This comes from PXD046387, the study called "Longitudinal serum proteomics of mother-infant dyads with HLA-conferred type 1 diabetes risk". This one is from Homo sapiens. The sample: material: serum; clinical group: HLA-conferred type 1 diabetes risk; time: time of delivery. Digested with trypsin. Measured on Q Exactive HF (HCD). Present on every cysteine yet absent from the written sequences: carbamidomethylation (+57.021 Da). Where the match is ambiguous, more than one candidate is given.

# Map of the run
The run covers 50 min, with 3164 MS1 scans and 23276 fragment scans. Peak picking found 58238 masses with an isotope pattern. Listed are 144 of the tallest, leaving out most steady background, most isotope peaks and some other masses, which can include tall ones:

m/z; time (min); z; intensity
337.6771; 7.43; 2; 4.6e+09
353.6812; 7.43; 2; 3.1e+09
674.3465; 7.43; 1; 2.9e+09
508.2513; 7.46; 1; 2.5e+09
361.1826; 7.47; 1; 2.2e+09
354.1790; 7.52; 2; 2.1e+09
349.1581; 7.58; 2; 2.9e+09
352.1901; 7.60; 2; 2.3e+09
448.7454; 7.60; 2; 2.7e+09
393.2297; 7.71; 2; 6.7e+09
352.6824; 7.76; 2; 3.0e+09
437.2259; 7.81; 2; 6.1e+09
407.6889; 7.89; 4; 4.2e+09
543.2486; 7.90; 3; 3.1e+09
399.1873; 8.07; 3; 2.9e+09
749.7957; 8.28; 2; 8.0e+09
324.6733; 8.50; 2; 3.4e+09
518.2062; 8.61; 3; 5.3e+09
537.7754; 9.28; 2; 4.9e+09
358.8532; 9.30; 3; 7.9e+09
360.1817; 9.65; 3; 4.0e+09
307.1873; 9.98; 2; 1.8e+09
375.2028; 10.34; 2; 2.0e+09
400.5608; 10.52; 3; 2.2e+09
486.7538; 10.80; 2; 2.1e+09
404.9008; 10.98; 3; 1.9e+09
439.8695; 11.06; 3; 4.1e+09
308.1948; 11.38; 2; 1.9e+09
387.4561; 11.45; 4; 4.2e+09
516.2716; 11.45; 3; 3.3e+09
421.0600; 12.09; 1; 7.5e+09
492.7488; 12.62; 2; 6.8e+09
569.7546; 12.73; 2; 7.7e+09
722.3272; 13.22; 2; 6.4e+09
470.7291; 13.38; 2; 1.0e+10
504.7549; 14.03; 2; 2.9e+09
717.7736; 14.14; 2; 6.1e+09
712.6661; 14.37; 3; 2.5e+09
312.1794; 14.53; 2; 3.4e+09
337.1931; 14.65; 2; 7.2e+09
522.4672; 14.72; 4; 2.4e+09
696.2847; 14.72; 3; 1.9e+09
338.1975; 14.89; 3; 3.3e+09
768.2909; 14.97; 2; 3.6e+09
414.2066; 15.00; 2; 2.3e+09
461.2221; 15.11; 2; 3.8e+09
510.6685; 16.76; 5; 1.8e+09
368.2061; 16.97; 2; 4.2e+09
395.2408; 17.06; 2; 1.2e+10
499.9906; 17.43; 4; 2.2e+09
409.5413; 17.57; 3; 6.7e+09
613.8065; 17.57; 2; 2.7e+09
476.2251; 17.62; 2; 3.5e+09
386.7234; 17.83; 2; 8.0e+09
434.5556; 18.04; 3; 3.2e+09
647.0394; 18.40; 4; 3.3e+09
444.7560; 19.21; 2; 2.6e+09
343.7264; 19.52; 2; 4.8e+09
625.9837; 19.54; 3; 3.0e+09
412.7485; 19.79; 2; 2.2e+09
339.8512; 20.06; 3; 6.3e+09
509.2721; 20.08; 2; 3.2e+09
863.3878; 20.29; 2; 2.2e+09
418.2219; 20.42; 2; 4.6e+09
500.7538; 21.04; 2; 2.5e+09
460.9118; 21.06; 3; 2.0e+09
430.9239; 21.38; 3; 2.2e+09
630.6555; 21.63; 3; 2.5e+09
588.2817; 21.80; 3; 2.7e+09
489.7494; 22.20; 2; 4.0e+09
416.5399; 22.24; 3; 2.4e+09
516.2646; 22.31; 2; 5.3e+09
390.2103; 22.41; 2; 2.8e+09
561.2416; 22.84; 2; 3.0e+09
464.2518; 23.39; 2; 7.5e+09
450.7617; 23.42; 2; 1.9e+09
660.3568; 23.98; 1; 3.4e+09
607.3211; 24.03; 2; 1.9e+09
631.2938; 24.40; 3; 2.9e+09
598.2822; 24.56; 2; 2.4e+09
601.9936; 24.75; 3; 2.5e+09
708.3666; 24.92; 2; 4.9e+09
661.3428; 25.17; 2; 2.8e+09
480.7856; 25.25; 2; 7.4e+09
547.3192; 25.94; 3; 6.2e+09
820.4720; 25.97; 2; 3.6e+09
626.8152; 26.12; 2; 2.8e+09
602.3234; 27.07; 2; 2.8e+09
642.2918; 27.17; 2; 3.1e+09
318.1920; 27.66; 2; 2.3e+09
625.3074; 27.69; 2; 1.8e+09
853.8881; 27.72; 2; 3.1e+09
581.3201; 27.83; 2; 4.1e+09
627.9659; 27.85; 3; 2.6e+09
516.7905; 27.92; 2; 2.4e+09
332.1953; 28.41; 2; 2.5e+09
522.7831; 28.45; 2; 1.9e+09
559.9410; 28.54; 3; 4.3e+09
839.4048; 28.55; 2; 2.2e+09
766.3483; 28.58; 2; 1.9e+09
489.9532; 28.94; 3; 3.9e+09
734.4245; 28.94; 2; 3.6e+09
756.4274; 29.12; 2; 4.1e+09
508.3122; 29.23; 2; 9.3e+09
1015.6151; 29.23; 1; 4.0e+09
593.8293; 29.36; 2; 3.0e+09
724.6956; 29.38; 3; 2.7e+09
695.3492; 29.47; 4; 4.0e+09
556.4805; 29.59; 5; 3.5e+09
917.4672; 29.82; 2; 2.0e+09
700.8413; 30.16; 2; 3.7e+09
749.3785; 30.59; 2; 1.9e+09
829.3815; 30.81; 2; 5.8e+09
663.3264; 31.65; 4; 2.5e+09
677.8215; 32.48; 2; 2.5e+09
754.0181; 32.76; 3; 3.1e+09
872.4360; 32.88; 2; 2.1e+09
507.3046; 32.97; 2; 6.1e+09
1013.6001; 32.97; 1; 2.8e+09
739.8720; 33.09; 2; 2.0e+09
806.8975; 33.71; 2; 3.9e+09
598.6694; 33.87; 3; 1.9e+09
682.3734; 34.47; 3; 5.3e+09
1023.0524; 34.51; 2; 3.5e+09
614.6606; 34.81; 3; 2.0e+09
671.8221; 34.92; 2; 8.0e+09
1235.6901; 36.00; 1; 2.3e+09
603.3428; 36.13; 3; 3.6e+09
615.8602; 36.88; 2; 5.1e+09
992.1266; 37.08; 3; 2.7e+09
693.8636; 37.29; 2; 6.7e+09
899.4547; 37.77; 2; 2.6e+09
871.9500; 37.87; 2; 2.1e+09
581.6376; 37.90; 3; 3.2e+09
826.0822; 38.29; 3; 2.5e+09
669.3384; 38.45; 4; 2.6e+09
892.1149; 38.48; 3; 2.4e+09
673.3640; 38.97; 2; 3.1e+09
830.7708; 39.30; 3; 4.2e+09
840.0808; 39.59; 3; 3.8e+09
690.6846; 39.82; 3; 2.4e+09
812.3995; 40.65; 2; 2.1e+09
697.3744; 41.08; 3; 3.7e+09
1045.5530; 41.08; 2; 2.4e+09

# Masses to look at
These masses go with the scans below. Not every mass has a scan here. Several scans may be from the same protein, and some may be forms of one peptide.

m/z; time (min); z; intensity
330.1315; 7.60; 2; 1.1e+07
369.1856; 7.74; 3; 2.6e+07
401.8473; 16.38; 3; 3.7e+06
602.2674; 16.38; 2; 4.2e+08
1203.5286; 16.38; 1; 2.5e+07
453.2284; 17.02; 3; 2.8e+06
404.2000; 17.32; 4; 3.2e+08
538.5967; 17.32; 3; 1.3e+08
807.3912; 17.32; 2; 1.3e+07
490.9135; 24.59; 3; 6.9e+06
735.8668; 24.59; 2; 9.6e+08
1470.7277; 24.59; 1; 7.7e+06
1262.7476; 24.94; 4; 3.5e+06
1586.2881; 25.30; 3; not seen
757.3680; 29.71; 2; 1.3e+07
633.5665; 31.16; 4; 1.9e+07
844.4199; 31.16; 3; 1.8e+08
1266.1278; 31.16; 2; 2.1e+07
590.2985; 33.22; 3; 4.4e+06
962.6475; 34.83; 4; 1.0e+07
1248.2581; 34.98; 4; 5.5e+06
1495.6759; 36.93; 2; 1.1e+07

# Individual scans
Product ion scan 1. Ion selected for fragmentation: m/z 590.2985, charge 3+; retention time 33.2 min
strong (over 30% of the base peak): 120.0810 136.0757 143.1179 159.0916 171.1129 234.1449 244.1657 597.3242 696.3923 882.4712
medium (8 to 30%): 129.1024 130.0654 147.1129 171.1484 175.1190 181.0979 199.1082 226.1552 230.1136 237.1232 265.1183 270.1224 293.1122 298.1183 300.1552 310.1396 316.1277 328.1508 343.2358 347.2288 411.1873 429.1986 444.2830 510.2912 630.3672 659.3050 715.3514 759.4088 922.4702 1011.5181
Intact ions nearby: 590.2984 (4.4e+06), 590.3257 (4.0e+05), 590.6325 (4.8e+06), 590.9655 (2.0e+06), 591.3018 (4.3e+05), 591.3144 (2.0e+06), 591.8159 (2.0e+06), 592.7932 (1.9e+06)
Peaks accounted for:
147.1129  y1 +K
244.1657  y2 +P
343.2358  y3 +V
444.2830  y4 +T
630.3672  y5 +W
759.4088  y6 +E
922.4702  y7 +Y
171.1129  b2 +VA
129.1024  y1-H2O
226.1552  y2-H2O
143.1179  a2
181.0979  internal PT-H2O
199.1082  internal PT
237.1232  internal TY-CO
265.1183  internal TY
293.1122  internal YE
298.1183  internal EW-H2O
310.1396  internal PTE-H2O
316.1277  internal EW
328.1508  internal PTE
429.1986  internal PTET
120.0810  Imm-F
136.0757  Imm-Y
159.0916  Imm-W
Sequence: VAPTETFTYEWTVPK
Estimated confidence: near certain, 99%
Source protein: Ceruloplasmin (CP, P00450)

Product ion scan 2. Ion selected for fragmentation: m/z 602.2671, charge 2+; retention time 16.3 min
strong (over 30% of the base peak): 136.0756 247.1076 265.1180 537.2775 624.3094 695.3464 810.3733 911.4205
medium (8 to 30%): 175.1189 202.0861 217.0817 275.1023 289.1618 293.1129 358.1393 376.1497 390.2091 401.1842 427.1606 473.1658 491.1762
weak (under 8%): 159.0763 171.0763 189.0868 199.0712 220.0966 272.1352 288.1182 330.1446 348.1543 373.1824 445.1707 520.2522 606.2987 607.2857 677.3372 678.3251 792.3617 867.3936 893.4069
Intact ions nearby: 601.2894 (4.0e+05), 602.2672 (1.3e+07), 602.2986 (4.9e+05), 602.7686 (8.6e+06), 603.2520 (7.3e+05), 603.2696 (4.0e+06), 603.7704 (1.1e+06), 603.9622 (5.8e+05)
Peaks accounted for:
175.1189  y1 +R
289.1618  y2 +N
390.2091  y3 +T
537.2775  y4 +F
624.3094  y5 +S
695.3464  y6 +A
810.3733  y7 +D
911.4205  y8 +T
293.1129  b2 +EY
272.1352  y2-NH3
373.1824  y3-NH3
520.2522  y4-NH3
606.2987  y5-H2O
607.2857  y5-NH3
677.3372  y6-H2O
678.3251  y6-NH3
792.3617  y7-H2O
893.4069  y8-H2O
275.1023  b2-H2O
376.1497  b3-H2O
491.1762  b4-H2O
265.1180  a2
159.0763  internal AS
189.0868  internal TD-CO
199.0712  internal TD-H2O
217.0817  internal TD
288.1182  internal TDA
136.0756  Imm-Y
Sequence: EYTDASFTNR
Estimated confidence: near certain, 99%
Source protein: Ceruloplasmin (CP, P00450)

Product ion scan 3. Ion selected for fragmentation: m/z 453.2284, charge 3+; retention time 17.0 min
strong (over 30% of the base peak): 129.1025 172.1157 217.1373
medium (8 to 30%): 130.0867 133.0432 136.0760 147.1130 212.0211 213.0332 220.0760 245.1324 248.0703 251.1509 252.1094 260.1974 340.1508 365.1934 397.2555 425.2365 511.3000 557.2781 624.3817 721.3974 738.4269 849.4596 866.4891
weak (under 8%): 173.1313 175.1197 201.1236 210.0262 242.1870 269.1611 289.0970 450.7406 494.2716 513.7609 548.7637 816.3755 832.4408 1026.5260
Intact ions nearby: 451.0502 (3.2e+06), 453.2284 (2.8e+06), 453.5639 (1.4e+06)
Peaks accounted for:
147.1130  y1 +K
260.1974  y2 +L
397.2555  y3 +H
511.3000  y4 +N
624.3817  y5 +L
738.4269  y6 +N
866.4891  y7 +Q
1026.5260  y8 +C
513.7609  y8²⁺
557.2781  y9²⁺ +S
245.1324  b2 +ML
129.1025  y1-H2O
130.0867  y1-NH3
242.1870  y2-H2O
494.2716  y4-NH3
721.3974  y6-NH3
849.4596  y7-NH3
425.2365  y7-NH3²⁺
548.7637  y9-NH3²⁺
217.1373  a2
201.1236  internal LS
220.0760  internal SC-CO
248.0703  internal SC
251.1509  internal HL
252.1094  internal NH
289.0970  internal CQ
365.1934  internal LNH
133.0432  Imm-C(cam)
Sequence: MLSCQNLNHLK
Estimated confidence: near certain, 99%
Source protein: Ceruloplasmin (CP, P00450)

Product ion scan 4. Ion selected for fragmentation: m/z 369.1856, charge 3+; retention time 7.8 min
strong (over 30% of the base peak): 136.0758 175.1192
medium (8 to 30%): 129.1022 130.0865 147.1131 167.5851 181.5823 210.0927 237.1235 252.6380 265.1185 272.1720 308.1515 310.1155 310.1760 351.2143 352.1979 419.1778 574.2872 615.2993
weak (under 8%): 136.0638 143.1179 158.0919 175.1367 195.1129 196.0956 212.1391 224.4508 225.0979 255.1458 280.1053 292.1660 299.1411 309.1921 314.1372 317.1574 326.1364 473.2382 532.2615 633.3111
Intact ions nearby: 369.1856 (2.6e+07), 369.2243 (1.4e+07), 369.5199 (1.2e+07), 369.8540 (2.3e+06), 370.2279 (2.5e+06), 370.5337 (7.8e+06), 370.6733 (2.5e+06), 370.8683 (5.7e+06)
Peaks accounted for:
147.1131  y1 +K
310.1760  y2 +Y
473.2382  y3 +Y
237.1235  y3²⁺
574.2872  y4 +T
225.0979  b2 +HS
181.5823  b3²⁺ +H
419.1778  b4 +G
210.0927  b4²⁺
532.2615  b5 +I
633.3111  b6 +T
317.1574  b6²⁺
129.1022  y1-H2O
130.0865  y1-NH3
292.1660  y2-H2O
615.2993  b6-H2O
308.1515  b6-H2O²⁺
265.1185  internal TY
136.0758  Imm-Y
Sequence: HSHGITYYK
Estimated confidence: near certain, 99%
Source protein: Ceruloplasmin (CP, P00450)

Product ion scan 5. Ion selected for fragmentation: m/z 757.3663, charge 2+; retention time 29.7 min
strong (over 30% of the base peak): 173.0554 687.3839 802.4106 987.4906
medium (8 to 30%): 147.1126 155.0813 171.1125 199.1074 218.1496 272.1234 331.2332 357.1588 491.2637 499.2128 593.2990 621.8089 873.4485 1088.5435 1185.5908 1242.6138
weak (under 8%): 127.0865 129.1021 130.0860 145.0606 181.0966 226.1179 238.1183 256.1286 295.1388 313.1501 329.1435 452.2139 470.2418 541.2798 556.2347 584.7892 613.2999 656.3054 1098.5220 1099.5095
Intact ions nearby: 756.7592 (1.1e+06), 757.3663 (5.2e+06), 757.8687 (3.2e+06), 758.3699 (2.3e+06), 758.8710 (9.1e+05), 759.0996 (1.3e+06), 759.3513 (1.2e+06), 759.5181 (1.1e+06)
Peaks accounted for:
147.1126  y1 +K
218.1496  y2 +A
331.2332  y3 +L
491.2637  y4 +C
687.3839  y6 +PV
802.4106  y7 +D
873.4485  y8 +A
987.4906  y9 +N
1088.5435  y10 +T
1185.5908  y11 +P
593.2990  y11²⁺
1242.6138  y12 +G
621.8089  y12²⁺
173.0554  b1 +(+43.01)-E
272.1234  b2 +V
329.1435  b3 +G
129.1021  y1-H2O
130.0860  y1-NH3
584.7892  y11-NH3²⁺
613.2999  y12-NH3²⁺
145.0606  a1
127.0865  internal GP-CO
155.0813  internal GP
171.1125  internal PT-CO
181.0966  internal PT-H2O
199.1074  internal PT
238.1183  internal GPT-H2O
256.1286  internal GPT
295.1388  internal PTN-H2O
313.1501  internal PTN
357.1588  internal PVC
470.2418  internal PVCL
499.2128  internal PTNAD
541.2798  internal PVCLA
Sequence: (+43.01)-EVGPTNADPVCLAK
Estimated confidence: very likely, 90%
Source protein: Ceruloplasmin (CP, P00450)

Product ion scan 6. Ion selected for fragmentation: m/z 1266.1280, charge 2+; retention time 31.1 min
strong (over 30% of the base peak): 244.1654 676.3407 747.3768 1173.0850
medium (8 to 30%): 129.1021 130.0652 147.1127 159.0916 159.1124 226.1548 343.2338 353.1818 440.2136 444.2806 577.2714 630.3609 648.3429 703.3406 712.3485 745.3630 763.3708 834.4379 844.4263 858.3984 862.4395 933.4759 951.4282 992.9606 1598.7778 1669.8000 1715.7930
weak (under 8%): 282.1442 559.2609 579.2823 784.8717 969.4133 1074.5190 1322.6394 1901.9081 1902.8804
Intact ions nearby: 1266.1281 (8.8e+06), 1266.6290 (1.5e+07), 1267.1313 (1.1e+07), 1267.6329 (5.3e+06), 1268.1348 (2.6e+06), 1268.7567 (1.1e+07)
Against scan 1, the neutral mass is about 762.37 Da heavier. Recurring here: that scan's y1, y2, y3, y4 and y5. Shifted by that mass: scan 1's b2 to 933.4759 (b10 here).
Peaks accounted for:
147.1127  y1 +K
244.1654  y2 +P
343.2338  y3 +V
444.2806  y4 +T
630.3609  y5 +W
1598.7778  y13
1669.8000  y14 +A
1173.0850  y21²⁺
763.3708  b8
862.4395  b9 +V
933.4759  b10 +A
1901.9081  b18
129.1021  y1-H2O
226.1548  y2-H2O
745.3630  b8-H2O
844.4263  b9-H2O
159.1124  a2
282.1442  internal PPS
353.1818  internal PPSA
440.2136  internal PPSAS
577.2714  internal PPSASH
159.0916  Imm-W
Sequence: SVPPSASHVAPTETFTYEWTVPK
Estimated confidence: very likely, 90%
Source protein: Ceruloplasmin (CP, P00450)

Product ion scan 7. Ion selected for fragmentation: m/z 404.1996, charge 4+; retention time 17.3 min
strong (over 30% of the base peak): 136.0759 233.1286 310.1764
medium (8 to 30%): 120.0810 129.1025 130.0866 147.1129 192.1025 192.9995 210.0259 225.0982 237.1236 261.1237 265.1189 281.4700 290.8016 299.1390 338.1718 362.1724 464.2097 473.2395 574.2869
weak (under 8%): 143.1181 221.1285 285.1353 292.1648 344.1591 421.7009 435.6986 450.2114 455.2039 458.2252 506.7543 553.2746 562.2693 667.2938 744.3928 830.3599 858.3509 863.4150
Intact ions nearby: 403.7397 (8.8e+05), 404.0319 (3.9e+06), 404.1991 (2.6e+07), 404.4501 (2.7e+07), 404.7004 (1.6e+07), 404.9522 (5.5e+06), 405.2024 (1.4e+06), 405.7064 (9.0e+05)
Against scan 4, this peptide measures about 508.23 Da heavier. The peaks in common include scan 4's y1, y2, y3, y3²⁺ and y4. Moved by the same mass, divided by the ion's charge: scan 4's b3²⁺ to 435.6986 (b7²⁺ here), b4²⁺ to 464.2097 (b8²⁺ here).
Peaks accounted for:
147.1129  y1 +K
310.1764  y2 +Y
473.2395  y3 +Y
237.1236  y3²⁺
574.2869  y4 +T
744.3928  y6 +GI
553.2746  y9²⁺ +HSH
261.1237  b2 +PY
362.1724  b3 +T
435.6986  b7²⁺
290.8016  b7³⁺
464.2097  b8²⁺ +G
129.1025  y1-H2O
130.0866  y1-NH3
292.1648  y2-H2O
344.1591  b3-H2O
455.2039  b8-H2O²⁺
562.2693  b10-H2O²⁺
233.1286  a2
225.0982  internal HS
265.1189  internal YT
285.1353  internal FH
120.0810  Imm-F
136.0759  Imm-Y
Sequence: PYTFHSHGITYYK
Estimated confidence: near certain, 99%
Source protein: Ceruloplasmin (CP, P00450)

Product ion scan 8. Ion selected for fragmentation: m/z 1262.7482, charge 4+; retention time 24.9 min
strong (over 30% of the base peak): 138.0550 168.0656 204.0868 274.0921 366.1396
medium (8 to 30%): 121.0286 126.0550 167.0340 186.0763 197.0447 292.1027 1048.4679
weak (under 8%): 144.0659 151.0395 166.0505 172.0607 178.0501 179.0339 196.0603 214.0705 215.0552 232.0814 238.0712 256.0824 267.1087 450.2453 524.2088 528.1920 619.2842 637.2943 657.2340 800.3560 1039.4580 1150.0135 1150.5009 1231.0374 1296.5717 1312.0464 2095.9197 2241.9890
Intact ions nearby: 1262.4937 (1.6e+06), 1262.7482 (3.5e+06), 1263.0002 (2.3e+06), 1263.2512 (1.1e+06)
Peaks accounted for:
450.2453  y3 +FQR
267.1087  b2 +EH
524.2088  b5 +EGA
637.2943  b6 +I
800.3560  b7 +Y
619.2842  b6-H2O
138.0550  oxonium HexNAc fragment
144.0659  oxonium HexNAc fragment
168.0656  oxonium HexNAc-2H2O
186.0763  oxonium HexNAc-H2O
204.0868  oxonium HexNAc
274.0921  oxonium NeuAc-H2O
292.1027  oxonium NeuAc
366.1396  oxonium HexHexNAc
528.1920  oxonium Hex2HexNAc
657.2340  oxonium HexHexNAcNeuAc
1048.4679  Y1²⁺
1231.0374  Y3²⁺
1312.0464  Y4²⁺
2095.9197  Y1
2241.9890  Y1+Fuc
Sequence: EHEGAIYPDNTTDFQR, glycosylated (about 3155 Da of glycan, composition uncertain)
Estimated confidence: very likely, 90%
Source protein: Ceruloplasmin (CP, P00450)

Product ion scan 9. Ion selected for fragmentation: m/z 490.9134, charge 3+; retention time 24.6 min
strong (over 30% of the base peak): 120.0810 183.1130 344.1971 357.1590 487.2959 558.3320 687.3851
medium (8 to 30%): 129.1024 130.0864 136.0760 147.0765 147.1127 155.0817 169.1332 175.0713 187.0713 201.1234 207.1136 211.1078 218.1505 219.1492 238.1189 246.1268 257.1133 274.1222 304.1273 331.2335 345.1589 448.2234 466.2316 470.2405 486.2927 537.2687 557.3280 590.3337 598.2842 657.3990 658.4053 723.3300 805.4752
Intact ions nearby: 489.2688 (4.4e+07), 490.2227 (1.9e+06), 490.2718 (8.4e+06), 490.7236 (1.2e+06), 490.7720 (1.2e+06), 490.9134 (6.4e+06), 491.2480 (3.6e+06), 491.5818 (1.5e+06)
Relative to scan 5, the neutral mass is about 43.00 Da lighter. Recurring here: that scan's y1, y2, y3 and y6.
Peaks accounted for:
147.1127  y1 +K
218.1505  y2 +A
331.2335  y3 +L
590.3337  y5 +VC
687.3851  y6 +P
344.1971  y6²⁺
598.2842  b6
129.1024  y1-H2O
130.0864  y1-NH3
211.1078  b2-H2O
466.2316  b5-H2O
201.1234  a2
345.1589  internal CLA
357.1590  internal PVC
470.2405  internal PVCL
Sequence: EVGPTNADPVCLAK
Estimated confidence: very likely, 90%
Source protein: Ceruloplasmin (CP, P00450)

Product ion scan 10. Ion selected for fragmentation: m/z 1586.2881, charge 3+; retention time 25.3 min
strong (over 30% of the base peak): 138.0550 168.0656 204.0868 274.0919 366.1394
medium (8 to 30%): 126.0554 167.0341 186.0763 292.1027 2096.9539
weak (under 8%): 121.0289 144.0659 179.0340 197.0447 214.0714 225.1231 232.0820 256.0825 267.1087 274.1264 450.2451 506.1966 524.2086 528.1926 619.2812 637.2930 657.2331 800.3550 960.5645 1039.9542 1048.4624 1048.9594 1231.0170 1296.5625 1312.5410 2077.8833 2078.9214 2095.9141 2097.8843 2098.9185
Peaks accounted for:
450.2451  y3 +FQR
267.1087  b2 +EH
524.2086  b5 +EGA
637.2930  b6 +I
800.3550  b7 +Y
506.1966  b5-H2O
619.2812  b6-H2O
138.0550  oxonium HexNAc fragment
144.0659  oxonium HexNAc fragment
168.0656  oxonium HexNAc-2H2O
186.0763  oxonium HexNAc-H2O
204.0868  oxonium HexNAc
366.1394  oxonium HexHexNAc
528.1926  oxonium Hex2HexNAc
1048.4624  Y1²⁺
1231.0170  Y3²⁺
2095.9141  Y1
1048.9594  Y1²⁺+i
Sequence: EHEGAIYPDNTTDFQR with an N-glycan of about 2864 Da, composition not settled
Estimated confidence: very likely, 90%
Source protein: Ceruloplasmin (CP, P00450)

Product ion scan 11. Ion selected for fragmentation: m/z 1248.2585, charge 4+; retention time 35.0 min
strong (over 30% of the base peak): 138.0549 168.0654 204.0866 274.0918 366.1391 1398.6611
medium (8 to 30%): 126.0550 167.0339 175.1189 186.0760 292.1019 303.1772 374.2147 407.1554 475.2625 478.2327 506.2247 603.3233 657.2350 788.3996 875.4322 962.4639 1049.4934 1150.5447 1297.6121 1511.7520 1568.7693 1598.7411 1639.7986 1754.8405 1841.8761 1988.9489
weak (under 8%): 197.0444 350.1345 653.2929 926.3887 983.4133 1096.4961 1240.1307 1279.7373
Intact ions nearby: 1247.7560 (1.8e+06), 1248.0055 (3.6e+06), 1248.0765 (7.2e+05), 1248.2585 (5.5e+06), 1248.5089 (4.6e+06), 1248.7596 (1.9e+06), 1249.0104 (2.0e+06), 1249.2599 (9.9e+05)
Peaks accounted for: none made
Sequence: none found

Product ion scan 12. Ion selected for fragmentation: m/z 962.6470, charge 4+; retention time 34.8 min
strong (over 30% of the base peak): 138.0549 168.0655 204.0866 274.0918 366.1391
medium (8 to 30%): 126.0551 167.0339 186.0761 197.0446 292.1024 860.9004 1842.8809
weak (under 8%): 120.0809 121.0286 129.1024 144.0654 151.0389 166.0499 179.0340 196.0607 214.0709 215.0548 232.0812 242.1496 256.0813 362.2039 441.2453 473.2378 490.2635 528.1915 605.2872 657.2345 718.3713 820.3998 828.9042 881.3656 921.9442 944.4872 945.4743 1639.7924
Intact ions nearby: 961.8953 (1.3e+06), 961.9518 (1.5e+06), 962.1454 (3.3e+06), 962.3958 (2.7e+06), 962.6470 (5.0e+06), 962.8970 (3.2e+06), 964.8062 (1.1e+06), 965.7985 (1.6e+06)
Peaks accounted for: none made
Sequence: none found

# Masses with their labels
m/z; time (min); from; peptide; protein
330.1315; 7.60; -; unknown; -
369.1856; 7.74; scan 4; HSHGITYYK; CP
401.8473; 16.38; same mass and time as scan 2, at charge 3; EYTDASFTNR; CP
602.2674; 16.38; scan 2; EYTDASFTNR; CP
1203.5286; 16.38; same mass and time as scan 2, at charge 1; EYTDASFTNR; CP
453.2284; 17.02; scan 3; MLSCQNLNHLK; CP
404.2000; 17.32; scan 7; PYTFHSHGITYYK; CP
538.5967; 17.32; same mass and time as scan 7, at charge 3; PYTFHSHGITYYK; CP
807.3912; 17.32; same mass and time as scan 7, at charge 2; PYTFHSHGITYYK; CP
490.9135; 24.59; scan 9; EVGPTNADPVCLAK; CP
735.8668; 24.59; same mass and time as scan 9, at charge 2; EVGPTNADPVCLAK; CP
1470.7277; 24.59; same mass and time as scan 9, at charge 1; EVGPTNADPVCLAK; CP
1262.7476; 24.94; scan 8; EHEGAIYPDNTTDFQR with an N-glycan of about 3155 Da, composition not settled; CP
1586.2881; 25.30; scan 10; EHEGAIYPDNTTDFQR plus an N-glycan near 2864 Da; its composition is open; CP
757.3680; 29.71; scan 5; (+43.01)-EVGPTNADPVCLAK; CP
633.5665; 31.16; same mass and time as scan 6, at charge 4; SVPPSASHVAPTETFTYEWTVPK; CP
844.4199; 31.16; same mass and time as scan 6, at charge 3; SVPPSASHVAPTETFTYEWTVPK; CP
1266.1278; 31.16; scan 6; SVPPSASHVAPTETFTYEWTVPK; CP
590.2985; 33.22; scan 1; VAPTETFTYEWTVPK; CP
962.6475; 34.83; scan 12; unknown; -
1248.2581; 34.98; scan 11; unknown; -
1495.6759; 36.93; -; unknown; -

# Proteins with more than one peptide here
- Scans 1, 2, 3, 4, 5, 6, 7, 8, 9 and 10: 8 peptides of Ceruloplasmin (CP, P00450). These scans cover residues 116-144, 335-345, 427-436 and 501-537 of its 1065 residues.